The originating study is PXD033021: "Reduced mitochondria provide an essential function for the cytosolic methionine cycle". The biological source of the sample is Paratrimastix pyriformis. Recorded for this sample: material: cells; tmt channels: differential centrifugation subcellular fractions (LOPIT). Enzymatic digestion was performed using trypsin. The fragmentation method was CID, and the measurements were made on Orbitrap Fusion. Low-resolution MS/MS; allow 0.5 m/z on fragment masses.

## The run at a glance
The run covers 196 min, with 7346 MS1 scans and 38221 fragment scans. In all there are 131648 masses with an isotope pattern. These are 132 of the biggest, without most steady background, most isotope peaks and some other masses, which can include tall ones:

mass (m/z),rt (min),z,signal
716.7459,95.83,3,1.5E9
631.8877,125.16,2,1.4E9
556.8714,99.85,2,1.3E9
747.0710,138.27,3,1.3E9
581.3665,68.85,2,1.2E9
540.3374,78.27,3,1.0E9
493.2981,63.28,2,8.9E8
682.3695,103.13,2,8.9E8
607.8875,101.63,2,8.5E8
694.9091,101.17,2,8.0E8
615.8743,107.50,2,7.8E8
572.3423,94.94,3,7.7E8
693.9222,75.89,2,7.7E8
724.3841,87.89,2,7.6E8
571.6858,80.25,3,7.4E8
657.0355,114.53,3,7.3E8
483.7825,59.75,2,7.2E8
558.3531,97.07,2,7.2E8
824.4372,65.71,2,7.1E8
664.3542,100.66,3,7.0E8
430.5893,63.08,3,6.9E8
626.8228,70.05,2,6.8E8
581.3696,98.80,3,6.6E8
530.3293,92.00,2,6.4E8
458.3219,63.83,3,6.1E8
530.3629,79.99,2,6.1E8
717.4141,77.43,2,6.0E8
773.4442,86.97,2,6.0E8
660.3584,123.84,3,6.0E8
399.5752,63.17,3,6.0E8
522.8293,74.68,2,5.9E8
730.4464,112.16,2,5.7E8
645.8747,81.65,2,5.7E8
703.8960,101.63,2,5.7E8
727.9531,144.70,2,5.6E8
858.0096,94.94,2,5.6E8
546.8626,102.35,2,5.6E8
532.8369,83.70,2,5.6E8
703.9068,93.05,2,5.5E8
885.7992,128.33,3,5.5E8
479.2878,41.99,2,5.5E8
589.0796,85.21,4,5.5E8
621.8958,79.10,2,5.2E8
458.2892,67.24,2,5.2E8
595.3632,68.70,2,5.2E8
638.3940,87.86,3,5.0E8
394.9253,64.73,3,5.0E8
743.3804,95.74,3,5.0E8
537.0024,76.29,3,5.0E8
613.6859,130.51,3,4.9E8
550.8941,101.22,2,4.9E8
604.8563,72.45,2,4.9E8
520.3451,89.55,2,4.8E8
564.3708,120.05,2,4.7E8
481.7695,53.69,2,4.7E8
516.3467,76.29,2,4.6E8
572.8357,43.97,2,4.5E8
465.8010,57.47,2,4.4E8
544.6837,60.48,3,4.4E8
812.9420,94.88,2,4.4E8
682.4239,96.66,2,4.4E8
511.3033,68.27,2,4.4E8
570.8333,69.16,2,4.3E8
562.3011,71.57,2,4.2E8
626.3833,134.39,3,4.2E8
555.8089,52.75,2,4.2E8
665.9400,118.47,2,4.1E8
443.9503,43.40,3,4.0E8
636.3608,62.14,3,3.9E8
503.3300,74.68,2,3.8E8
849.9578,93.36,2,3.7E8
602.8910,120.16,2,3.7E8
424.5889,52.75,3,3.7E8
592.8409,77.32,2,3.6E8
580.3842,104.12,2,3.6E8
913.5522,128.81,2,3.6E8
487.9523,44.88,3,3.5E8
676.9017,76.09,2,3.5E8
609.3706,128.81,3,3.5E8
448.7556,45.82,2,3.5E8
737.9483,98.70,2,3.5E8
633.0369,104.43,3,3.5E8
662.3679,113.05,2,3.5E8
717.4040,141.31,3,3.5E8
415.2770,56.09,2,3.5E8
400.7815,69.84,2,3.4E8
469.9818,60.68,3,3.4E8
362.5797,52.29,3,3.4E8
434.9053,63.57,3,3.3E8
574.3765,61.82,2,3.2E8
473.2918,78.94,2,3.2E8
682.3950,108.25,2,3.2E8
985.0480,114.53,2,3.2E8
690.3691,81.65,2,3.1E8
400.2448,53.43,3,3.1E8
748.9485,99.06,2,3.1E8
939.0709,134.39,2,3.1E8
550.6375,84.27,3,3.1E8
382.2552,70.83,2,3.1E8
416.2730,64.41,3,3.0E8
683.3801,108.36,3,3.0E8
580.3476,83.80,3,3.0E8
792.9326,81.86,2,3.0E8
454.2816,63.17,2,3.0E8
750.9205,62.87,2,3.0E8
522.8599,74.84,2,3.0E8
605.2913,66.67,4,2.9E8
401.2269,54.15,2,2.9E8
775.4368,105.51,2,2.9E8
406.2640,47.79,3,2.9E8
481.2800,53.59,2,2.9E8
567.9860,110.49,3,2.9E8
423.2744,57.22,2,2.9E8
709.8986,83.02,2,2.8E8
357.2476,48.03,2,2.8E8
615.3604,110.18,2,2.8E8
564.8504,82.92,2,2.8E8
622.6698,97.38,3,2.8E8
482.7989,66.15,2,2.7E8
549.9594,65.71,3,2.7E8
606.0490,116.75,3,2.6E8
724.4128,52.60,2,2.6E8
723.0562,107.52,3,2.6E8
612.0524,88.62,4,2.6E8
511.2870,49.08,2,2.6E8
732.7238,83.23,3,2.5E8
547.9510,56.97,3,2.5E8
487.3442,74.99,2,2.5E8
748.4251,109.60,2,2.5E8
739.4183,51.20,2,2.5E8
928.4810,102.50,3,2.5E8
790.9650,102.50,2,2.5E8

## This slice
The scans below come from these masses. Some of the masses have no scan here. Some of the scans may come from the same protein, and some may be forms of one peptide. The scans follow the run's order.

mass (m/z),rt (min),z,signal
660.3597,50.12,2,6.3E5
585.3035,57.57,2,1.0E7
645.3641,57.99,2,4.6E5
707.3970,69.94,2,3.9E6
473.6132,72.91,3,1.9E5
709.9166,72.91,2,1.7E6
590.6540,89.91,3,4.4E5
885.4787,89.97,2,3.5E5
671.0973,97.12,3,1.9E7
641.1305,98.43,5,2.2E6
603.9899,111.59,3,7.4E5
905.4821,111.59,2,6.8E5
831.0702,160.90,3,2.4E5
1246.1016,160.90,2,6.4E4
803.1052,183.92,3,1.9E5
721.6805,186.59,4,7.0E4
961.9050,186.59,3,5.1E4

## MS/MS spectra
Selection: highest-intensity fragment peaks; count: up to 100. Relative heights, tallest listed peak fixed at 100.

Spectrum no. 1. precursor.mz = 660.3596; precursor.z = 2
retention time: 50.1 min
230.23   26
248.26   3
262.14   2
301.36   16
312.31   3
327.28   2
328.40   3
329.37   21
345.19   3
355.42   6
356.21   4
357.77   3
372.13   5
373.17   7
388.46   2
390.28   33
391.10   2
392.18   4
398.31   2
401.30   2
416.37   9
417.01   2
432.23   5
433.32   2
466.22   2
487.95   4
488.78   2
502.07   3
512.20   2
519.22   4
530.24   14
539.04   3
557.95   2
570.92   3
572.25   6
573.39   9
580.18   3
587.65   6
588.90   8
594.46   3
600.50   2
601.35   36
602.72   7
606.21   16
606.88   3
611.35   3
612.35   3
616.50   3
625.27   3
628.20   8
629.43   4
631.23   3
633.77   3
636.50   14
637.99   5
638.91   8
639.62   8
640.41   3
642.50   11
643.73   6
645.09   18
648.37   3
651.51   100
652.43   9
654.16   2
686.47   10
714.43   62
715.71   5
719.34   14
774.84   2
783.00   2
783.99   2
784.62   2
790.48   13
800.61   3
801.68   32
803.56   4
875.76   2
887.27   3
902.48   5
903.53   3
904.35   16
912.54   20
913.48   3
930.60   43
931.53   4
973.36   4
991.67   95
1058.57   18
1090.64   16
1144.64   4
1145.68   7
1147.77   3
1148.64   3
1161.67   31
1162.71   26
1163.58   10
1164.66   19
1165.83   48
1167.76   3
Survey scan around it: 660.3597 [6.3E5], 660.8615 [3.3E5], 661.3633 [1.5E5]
Assignments:
m/z 262.14: y2
m/z 390.28: y3
m/z 519.22: y4
m/z 606.21: y5
m/z 719.34: y6
m/z 790.48: y7
m/z 904.35: y8
m/z 991.67: y9
m/z 329.37: b1
m/z 416.37: b2
m/z 530.24: b3
m/z 601.35: b4
m/z 714.43: b5
m/z 801.68: b6
m/z 930.60: b7
m/z 1058.57: b8
m/z 1145.68: b9
m/z 373.17: y3-NH3
m/z 398.31: b2-H2O
m/z 912.54: b7-H2O
m/z 301.36: a1
m/z 573.39: a4
m/z 686.47: a5
m/z 651.51: precursor-H2O^2
m/z 391.10: y3 M+1
m/z 931.53: b7 M+1
Sequence: [+229.1629]-VSNAISEQSR - 99%
From: LicD/FKTN/FKRP nucleotidyltransferase domain-containing protein (PAPYR_8571, A0ABQ8UG19)

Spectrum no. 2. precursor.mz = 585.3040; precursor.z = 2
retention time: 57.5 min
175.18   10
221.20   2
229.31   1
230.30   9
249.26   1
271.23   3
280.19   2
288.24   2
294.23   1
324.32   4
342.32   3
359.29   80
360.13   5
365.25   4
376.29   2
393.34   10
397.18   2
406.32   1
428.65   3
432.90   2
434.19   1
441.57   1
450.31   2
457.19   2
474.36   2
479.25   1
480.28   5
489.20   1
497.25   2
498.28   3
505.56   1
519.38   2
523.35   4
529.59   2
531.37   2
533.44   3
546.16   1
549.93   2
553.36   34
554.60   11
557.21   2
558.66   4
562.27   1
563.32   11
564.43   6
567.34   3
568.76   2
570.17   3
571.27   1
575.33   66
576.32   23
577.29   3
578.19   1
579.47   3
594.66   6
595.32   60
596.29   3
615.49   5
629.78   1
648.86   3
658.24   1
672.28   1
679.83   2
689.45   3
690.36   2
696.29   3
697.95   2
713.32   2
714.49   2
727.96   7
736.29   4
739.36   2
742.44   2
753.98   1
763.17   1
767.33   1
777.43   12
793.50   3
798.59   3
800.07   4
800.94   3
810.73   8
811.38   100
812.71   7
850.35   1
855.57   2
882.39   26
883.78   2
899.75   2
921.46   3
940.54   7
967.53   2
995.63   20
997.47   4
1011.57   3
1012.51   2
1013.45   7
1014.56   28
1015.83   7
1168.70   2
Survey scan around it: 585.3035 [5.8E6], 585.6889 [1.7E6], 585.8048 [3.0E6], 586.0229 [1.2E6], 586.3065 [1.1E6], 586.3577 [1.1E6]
Assignments:
m/z 175.18: y1
m/z 359.29: y3
m/z 575.33: y5
m/z 777.43: y7
m/z 393.34: b1
m/z 480.28: b2
m/z 595.32: b3
m/z 696.29: b4
m/z 811.38: b5
m/z 882.39: b6
m/z 995.63: b7
m/z 271.23: y2-NH3
m/z 342.32: y3-NH3
m/z 457.19: y4-NH3
m/z 365.25: a1
m/z 567.34: a3
m/z 967.53: a7
m/z 360.13: y3 M+1
m/z 596.29: b3 M+1
Sequence: [+229.1629]-YSDTDALR - 99%
From: 26S proteasome non-ATPase regulatory subunit 6 (PAPYR_412, A0ABQ8UVM7)

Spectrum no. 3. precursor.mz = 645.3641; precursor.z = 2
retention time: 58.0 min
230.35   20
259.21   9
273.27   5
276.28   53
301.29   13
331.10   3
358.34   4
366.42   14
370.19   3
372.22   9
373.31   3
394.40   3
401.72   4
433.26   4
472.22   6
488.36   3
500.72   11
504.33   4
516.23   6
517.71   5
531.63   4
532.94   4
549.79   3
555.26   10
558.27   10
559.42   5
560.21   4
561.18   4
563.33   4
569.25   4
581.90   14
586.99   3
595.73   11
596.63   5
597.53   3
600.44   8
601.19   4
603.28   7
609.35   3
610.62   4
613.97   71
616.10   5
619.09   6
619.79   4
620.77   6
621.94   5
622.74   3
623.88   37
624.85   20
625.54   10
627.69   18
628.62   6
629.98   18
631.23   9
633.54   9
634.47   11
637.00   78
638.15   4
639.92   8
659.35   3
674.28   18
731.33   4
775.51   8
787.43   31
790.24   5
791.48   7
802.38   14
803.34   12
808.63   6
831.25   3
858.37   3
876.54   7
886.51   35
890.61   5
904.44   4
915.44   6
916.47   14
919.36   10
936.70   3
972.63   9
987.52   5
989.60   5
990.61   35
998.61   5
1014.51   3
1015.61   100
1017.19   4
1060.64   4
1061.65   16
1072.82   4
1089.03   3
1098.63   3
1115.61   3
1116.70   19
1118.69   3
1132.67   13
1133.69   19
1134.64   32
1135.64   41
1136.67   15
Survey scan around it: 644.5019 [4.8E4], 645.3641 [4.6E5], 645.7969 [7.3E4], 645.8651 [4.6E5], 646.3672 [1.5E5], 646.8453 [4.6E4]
Assignments:
m/z 276.28: y2
m/z 488.36: y4
m/z 989.60: y9
m/z 301.29: b1
m/z 372.22: b2
m/z 731.33: b5
m/z 802.38: b6
m/z 915.44: b7
m/z 1014.51: b8
m/z 1115.61: b9
m/z 259.21: y2-NH3
m/z 1098.63: b9-NH3
m/z 273.27: a1
m/z 373.31: b2 M+1
Sequence: [+229.1629]-AAQC[+57.0215]AALVTR - 99%
From: ATP-dependent (S)-NAD(P)H-hydrate dehydratase (PAPYR_2124, A0ABQ8UXQ4)

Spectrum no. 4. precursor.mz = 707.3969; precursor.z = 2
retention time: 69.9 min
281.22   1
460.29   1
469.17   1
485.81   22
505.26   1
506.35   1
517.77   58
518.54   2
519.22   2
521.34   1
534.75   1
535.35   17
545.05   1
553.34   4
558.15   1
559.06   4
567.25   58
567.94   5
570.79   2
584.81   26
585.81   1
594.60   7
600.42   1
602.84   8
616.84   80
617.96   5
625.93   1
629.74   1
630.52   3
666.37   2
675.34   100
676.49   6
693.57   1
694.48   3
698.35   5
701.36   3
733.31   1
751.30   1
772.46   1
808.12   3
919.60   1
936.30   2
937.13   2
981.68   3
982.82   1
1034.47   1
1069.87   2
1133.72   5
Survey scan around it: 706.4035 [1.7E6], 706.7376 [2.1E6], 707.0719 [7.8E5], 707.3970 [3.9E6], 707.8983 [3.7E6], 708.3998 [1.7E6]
Assignments: no ion series assigned
Sequence: no reliable match

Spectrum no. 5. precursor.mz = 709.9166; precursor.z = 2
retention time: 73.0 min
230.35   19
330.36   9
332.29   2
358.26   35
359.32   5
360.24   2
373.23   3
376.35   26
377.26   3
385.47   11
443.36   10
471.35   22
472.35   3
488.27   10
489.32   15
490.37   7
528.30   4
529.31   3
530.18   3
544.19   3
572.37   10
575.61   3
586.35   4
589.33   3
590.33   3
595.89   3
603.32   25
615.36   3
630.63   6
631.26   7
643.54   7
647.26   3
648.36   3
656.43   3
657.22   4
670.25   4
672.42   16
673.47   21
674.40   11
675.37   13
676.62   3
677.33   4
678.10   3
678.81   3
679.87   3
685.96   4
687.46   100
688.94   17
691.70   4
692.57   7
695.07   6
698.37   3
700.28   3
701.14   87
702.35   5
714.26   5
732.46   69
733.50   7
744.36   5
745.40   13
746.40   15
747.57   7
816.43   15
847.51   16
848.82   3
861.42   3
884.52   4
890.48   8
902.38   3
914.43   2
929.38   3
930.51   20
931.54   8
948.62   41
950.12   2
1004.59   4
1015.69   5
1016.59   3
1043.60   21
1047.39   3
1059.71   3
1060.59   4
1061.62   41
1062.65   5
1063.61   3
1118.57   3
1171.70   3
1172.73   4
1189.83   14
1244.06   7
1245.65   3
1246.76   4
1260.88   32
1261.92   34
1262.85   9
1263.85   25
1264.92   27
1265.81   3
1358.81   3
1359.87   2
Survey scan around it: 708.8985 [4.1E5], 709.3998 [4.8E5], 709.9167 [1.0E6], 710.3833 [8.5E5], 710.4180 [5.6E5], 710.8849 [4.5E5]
Assignments:
m/z 376.35: y1
m/z 489.32: y2
m/z 603.32: y3
m/z 732.46: y4
m/z 847.51: y5
m/z 948.62: y6
m/z 1061.62: y7
m/z 358.26: b1
m/z 471.35: b2
m/z 572.37: b3
m/z 687.46: b4
m/z 816.43: b5
m/z 930.51: b6
m/z 1043.60: b7
m/z 330.36: a1
m/z 443.36: a2
m/z 701.14: precursor-H2O^2
m/z 377.26: y1 M+1
m/z 733.50: y4 M+1
m/z 1062.65: y7 M+1
Sequence: [+229.1629]-QITDENLK[+229.1629] - 99%
From: LicD/FKTN/FKRP nucleotidyltransferase domain-containing protein (PAPYR_8571, A0ABQ8UG19)

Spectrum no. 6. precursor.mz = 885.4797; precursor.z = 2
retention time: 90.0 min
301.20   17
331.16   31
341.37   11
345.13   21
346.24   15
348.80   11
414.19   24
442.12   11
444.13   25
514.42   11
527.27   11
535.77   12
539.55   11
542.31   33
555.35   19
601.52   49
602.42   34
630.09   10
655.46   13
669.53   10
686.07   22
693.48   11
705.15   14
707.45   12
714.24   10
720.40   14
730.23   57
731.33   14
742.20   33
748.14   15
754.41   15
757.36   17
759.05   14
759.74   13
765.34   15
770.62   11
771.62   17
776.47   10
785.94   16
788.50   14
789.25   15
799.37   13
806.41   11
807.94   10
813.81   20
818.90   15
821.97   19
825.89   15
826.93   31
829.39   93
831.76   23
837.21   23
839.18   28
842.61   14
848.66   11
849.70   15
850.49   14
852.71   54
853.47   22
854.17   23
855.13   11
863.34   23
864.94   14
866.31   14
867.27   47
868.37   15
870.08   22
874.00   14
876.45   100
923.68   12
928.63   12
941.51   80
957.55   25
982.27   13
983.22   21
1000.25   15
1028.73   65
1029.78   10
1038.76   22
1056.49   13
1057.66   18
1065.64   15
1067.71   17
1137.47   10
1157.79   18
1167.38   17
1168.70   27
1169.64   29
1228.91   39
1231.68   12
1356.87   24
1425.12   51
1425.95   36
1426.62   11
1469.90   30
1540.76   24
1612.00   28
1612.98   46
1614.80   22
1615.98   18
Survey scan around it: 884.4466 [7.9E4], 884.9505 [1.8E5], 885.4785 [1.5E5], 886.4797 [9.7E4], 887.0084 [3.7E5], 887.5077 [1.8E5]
Assignments:
m/z 331.16: y3
m/z 742.20: y6
m/z 941.51: y8
m/z 1056.49: y9
m/z 1228.91: y11
m/z 1356.87: y12
m/z 1469.90: y13
m/z 301.20: b1
m/z 414.19: b2
m/z 542.31: b3
m/z 829.39: b6
m/z 957.55: b7
m/z 1028.73: b8
m/z 514.42: a3
m/z 876.45: precursor-H2O^2
m/z 1029.78: b8 M+1
Sequence: [+229.1629]-ALQATDQAPQWVGR - 99%
From: LicD/FKTN/FKRP nucleotidyltransferase domain-containing protein (PAPYR_8571, A0ABQ8UG19)

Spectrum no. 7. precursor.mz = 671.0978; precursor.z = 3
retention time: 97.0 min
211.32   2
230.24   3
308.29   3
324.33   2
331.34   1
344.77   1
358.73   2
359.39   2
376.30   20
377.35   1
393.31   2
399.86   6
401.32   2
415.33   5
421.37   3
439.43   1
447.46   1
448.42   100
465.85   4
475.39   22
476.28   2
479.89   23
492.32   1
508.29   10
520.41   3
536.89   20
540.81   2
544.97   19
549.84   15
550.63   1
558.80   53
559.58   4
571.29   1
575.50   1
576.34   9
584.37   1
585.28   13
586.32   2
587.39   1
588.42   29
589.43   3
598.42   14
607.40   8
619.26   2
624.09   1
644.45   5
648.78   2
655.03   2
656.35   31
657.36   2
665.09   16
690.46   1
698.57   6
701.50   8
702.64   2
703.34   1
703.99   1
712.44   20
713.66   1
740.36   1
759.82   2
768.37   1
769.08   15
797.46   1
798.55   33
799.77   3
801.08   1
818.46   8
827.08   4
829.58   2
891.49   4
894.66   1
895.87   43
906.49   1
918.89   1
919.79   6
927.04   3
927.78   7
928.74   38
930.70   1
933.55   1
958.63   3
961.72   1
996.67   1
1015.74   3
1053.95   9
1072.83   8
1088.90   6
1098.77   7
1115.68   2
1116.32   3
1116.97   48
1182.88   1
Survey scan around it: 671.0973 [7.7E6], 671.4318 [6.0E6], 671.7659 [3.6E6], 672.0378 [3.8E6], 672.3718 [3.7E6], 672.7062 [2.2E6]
Assignments:
m/z 376.30: y1
m/z 475.39: y2
m/z 588.42: y3
m/z 701.50: y4
m/z 798.55: y5
m/z 399.86: y5^2
m/z 448.42: y6^2
m/z 827.08: y11^2
m/z 358.73: b2^2
m/z 415.33: b3^2
m/z 958.63: b4
m/z 479.89: b4^2
m/z 1015.74: b5
m/z 508.29: b5^2
m/z 558.80: b6^2
m/z 607.40: b7^2
m/z 656.35: b8^2
m/z 712.44: b9^2
m/z 769.08: b10^2
m/z 698.57: b2-H2O
m/z 1098.77: b6-H2O
m/z 549.84: b6-H2O^2
m/z 598.42: b7-H2O^2
m/z 665.09: precursor-H2O^3
m/z 377.35: y1 M+1
m/z 476.28: y2 M+1
m/z 589.43: y3 M+1
m/z 702.64: y4 M+1
Sequence: [+229.1629]-EK[+229.1629]LEGTPPILVK[+229.1629] - 99%
From: 26S proteasome non-ATPase regulatory subunit 6 (PAPYR_412, A0ABQ8UVM7)

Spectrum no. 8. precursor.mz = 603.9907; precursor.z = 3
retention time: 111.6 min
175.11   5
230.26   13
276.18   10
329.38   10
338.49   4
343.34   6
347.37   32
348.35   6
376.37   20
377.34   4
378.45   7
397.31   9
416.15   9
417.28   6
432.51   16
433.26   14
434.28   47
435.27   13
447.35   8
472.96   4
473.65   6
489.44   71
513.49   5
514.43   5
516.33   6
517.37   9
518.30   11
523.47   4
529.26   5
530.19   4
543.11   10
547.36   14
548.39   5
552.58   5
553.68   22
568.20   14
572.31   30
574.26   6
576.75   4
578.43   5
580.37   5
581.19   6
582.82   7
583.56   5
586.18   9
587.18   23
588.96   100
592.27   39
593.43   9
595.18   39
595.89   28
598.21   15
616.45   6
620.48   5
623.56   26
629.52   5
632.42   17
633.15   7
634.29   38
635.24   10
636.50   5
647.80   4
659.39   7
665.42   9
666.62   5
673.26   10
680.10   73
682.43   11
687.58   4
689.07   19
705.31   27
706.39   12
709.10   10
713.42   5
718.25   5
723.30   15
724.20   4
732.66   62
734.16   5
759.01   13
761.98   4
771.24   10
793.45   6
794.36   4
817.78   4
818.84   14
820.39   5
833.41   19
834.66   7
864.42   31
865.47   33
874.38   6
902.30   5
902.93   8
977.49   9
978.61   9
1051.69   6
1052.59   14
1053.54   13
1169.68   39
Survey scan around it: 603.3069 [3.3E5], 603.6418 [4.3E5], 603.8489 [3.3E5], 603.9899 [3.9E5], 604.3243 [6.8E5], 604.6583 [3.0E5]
Assignments:
m/z 175.11: y1
m/z 276.18: y2
m/z 347.37: y3
m/z 434.28: y4
m/z 547.36: y5
m/z 634.29: y6
m/z 705.31: y7
m/z 833.41: y8
m/z 473.65: y9^2
m/z 517.37: b3
m/z 793.45: b5
m/z 864.42: b6
m/z 977.49: b7
m/z 489.44: b7^2
m/z 553.68: b8^2
m/z 588.96: b9^2
m/z 632.42: b10^2
m/z 689.07: b11^2
m/z 732.66: b12^2
m/z 818.84: b14^2
m/z 416.15: y4-H2O
m/z 529.26: y5-H2O
m/z 623.56: b10-H2O^2
m/z 680.10: b11-H2O^2
m/z 759.01: b13-H2O^2
m/z 598.21: precursor-H2O^3
m/z 435.27: y4 M+1
m/z 548.39: y5 M+1
m/z 635.24: y6 M+1
m/z 706.39: y7 M+1
m/z 794.36: b5 M+1
Sequence: [+229.1629]-SAEFEALQASISATR - 99%
From: LicD/FKTN/FKRP nucleotidyltransferase domain-containing protein (PAPYR_8571, A0ABQ8UG19)

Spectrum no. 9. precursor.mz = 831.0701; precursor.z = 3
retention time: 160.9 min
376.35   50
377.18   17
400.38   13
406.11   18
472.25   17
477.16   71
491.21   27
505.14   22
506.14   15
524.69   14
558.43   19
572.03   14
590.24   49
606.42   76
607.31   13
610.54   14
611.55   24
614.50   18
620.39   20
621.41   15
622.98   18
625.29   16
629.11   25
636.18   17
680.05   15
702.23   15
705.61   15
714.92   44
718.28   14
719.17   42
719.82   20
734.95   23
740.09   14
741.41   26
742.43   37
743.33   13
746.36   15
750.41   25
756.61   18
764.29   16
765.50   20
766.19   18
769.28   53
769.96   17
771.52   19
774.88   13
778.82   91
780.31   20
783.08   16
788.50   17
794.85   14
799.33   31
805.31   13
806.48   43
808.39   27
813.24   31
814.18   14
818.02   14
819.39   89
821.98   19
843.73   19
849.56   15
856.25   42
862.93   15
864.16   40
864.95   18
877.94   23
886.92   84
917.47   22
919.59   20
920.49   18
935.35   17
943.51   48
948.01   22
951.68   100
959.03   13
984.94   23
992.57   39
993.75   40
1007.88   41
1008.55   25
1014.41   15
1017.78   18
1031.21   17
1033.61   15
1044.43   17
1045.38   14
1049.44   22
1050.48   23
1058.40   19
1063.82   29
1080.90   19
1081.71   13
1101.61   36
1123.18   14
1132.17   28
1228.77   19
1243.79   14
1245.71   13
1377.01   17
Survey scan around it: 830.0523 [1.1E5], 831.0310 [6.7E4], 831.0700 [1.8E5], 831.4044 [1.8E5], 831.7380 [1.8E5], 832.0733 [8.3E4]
Assignments:
m/z 376.35: y1
m/z 491.21: y2
m/z 606.42: y3
m/z 769.28: y4
m/z 856.25: y5
m/z 943.51: y6
m/z 1014.41: y7
m/z 1228.77: y9
m/z 714.92: y11^2
m/z 750.41: y12^2
m/z 778.82: y13^2
m/z 843.73: y14^2
m/z 886.92: y15^2
m/z 951.68: y16^2
m/z 1007.88: y17^2
m/z 406.11: b3
m/z 477.16: b4
m/z 590.24: b5
m/z 719.17: b6
m/z 806.48: b7
m/z 935.35: b8
m/z 992.57: b9
m/z 774.88: b15^2
m/z 917.47: b8-H2O
m/z 377.18: y1 M+1
m/z 607.31: y3 M+1
Sequence: [+42.0106]-TDFALESEGASILTASSYDDK[+229.1629] - 99%
From: Intraflagellar Transport Complex (PAPYR_12, A0ABQ8UUN1)

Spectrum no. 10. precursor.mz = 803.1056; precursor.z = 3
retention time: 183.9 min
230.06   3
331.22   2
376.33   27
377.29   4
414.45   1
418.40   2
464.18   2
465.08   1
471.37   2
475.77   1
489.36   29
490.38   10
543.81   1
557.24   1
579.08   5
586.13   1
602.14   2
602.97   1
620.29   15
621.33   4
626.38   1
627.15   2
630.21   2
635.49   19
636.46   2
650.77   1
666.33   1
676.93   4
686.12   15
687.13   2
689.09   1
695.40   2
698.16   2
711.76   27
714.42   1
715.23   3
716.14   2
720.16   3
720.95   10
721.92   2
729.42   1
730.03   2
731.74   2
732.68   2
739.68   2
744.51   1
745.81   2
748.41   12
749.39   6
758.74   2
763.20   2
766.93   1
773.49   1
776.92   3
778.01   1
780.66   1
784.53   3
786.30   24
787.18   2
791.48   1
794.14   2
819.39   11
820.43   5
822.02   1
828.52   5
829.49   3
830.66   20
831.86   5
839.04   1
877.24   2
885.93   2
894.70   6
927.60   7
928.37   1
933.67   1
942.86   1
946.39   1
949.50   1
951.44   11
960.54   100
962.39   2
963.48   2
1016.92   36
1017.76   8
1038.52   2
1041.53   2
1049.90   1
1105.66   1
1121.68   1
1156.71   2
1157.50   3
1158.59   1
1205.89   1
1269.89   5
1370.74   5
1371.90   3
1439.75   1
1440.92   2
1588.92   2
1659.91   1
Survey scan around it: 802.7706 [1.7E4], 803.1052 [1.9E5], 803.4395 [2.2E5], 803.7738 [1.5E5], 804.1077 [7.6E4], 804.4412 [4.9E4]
Assignments:
m/z 376.33: y1
m/z 489.36: y2
m/z 620.29: y3
m/z 748.41: y4
m/z 819.39: y5
m/z 715.23: b4
m/z 828.52: b5
m/z 927.60: b6
m/z 1041.53: b7
m/z 1156.71: b8
m/z 579.08: b8^2
m/z 1269.89: b9
m/z 635.49: b9^2
m/z 1370.74: b10
m/z 686.12: b10^2
m/z 830.66: b13^2
m/z 894.70: b14^2
m/z 1016.92: b16^2
m/z 676.93: b10-H2O^2
m/z 786.30: b12-H2O^2 or b12-NH3^2
m/z 951.44: b15-H2O^2 or b15-NH3^2
m/z 377.29: y1 M+1
m/z 490.38: y2 M+1
m/z 621.33: y3 M+1
m/z 749.39: y4 M+1
m/z 820.43: y5 M+1
m/z 829.49: b5 M+1
m/z 1371.90: b10 M+1
Sequence: [+229.1629]-IQDELVNDLTSMAQMLK[+229.1629] - 99%
From: Unconventional SNARE in the endoplasmic reticulum protein 1 (PAPYR_3568, A0ABQ8ULX4)

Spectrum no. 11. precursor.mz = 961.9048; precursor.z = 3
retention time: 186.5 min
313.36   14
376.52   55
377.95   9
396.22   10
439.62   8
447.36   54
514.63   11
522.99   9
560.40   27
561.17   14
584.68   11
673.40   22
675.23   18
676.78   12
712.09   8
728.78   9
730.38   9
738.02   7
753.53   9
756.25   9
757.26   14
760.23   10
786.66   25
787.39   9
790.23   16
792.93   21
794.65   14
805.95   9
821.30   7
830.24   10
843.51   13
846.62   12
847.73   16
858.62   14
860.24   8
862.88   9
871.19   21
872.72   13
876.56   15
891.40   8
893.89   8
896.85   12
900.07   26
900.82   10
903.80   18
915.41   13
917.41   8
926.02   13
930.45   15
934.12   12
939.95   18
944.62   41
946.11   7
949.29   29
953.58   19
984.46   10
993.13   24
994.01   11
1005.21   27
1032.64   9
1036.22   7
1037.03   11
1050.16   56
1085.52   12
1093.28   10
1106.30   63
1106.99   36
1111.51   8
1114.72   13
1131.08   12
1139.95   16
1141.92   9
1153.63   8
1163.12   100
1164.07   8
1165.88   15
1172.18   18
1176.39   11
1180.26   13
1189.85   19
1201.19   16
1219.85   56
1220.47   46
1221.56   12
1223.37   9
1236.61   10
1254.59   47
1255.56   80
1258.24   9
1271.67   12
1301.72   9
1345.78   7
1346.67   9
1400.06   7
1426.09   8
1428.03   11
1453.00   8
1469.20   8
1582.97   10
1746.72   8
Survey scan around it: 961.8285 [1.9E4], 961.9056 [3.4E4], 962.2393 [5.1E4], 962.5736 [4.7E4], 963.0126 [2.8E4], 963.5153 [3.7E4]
Assignments:
m/z 376.52: y1
m/z 447.36: y2
m/z 560.40: y3
m/z 673.40: y4
m/z 786.66: y5
m/z 1428.03: y11
m/z 1271.67: y22^2
m/z 876.56: b6
m/z 522.99: b8^2
m/z 792.93: b13^2
m/z 900.07: b15^2
m/z 993.13: b17^2
m/z 1106.30: b19^2
m/z 1163.12: b20^2
m/z 1254.59: b22^2
m/z 858.62: b6-H2O
Sequence: [+229.1629]-LAPDHLPALVEAQVDDALLLLAK[+229.1629] - 98%
From: E3 ubiquitin-protein ligase listerin (PAPYR_2248, A0ABQ8UT10)

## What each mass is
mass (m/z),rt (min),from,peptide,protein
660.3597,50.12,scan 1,[+229.1629]-VSNAISEQSR,LicD/FKTN/FKRP nucleotidyltransferase domain-containing protein (A0ABQ8UG19)
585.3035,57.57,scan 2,[+229.1629]-YSDTDALR,26S proteasome non-ATPase regulatory subunit 6 (A0ABQ8UVM7)
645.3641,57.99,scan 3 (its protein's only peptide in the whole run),[+229.1629]-AAQC[+57.0215]AALVTR,ATP-dependent (S)-NAD(P)H-hydrate dehydratase (A0ABQ8UXQ4) (rests on one peptide)
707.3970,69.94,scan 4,no label,-
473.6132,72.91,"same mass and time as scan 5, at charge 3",[+229.1629]-QITDENLK[+229.1629],LicD/FKTN/FKRP nucleotidyltransferase domain-containing protein (A0ABQ8UG19)
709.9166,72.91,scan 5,[+229.1629]-QITDENLK[+229.1629],LicD/FKTN/FKRP nucleotidyltransferase domain-containing protein (A0ABQ8UG19)
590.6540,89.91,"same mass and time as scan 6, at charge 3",[+229.1629]-ALQATDQAPQWVGR,LicD/FKTN/FKRP nucleotidyltransferase domain-containing protein (A0ABQ8UG19)
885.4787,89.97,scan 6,[+229.1629]-ALQATDQAPQWVGR,LicD/FKTN/FKRP nucleotidyltransferase domain-containing protein (A0ABQ8UG19)
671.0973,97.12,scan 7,[+229.1629]-EK[+229.1629]LEGTPPILVK[+229.1629],26S proteasome non-ATPase regulatory subunit 6 (A0ABQ8UVM7)
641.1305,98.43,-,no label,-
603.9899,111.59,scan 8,[+229.1629]-SAEFEALQASISATR,LicD/FKTN/FKRP nucleotidyltransferase domain-containing protein (A0ABQ8UG19)
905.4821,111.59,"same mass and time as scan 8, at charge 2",[+229.1629]-SAEFEALQASISATR,LicD/FKTN/FKRP nucleotidyltransferase domain-containing protein (A0ABQ8UG19)
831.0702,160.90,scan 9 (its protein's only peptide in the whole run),[+42.0106]-TDFALESEGASILTASSYDDK[+229.1629],Intraflagellar Transport Complex (A0ABQ8UUN1) (rests on one peptide)
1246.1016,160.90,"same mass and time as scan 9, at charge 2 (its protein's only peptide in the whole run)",[+42.0106]-TDFALESEGASILTASSYDDK[+229.1629],Intraflagellar Transport Complex (A0ABQ8UUN1) (rests on one peptide)
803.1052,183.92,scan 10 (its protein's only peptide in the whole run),[+229.1629]-IQDELVNDLTSMAQMLK[+229.1629],Unconventional SNARE in the endoplasmic reticulum protein 1 (A0ABQ8ULX4) (rests on one peptide)
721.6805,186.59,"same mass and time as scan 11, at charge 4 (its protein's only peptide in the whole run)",[+229.1629]-LAPDHLPALVEAQVDDALLLLAK[+229.1629],E3 ubiquitin-protein ligase listerin (A0ABQ8UT10) (rests on one peptide)
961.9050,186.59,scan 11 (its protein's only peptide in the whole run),[+229.1629]-LAPDHLPALVEAQVDDALLLLAK[+229.1629],E3 ubiquitin-protein ligase listerin (A0ABQ8UT10) (rests on one peptide)

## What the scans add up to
- Scans 1, 5, 6 and 8: 4 peptides of LicD/FKTN/FKRP nucleotidyltransferase domain-containing protein (PAPYR_8571, A0ABQ8UG19). These scans cover residues 44-53, 116-130, 160-167 and 671-684 of its 798 residues.
- Scans 2 and 7: 2 peptides of 26S proteasome non-ATPase regulatory subunit 6 (PAPYR_412, A0ABQ8UVM7). These scans cover residues 123-134 and 289-296 of its 525 residues.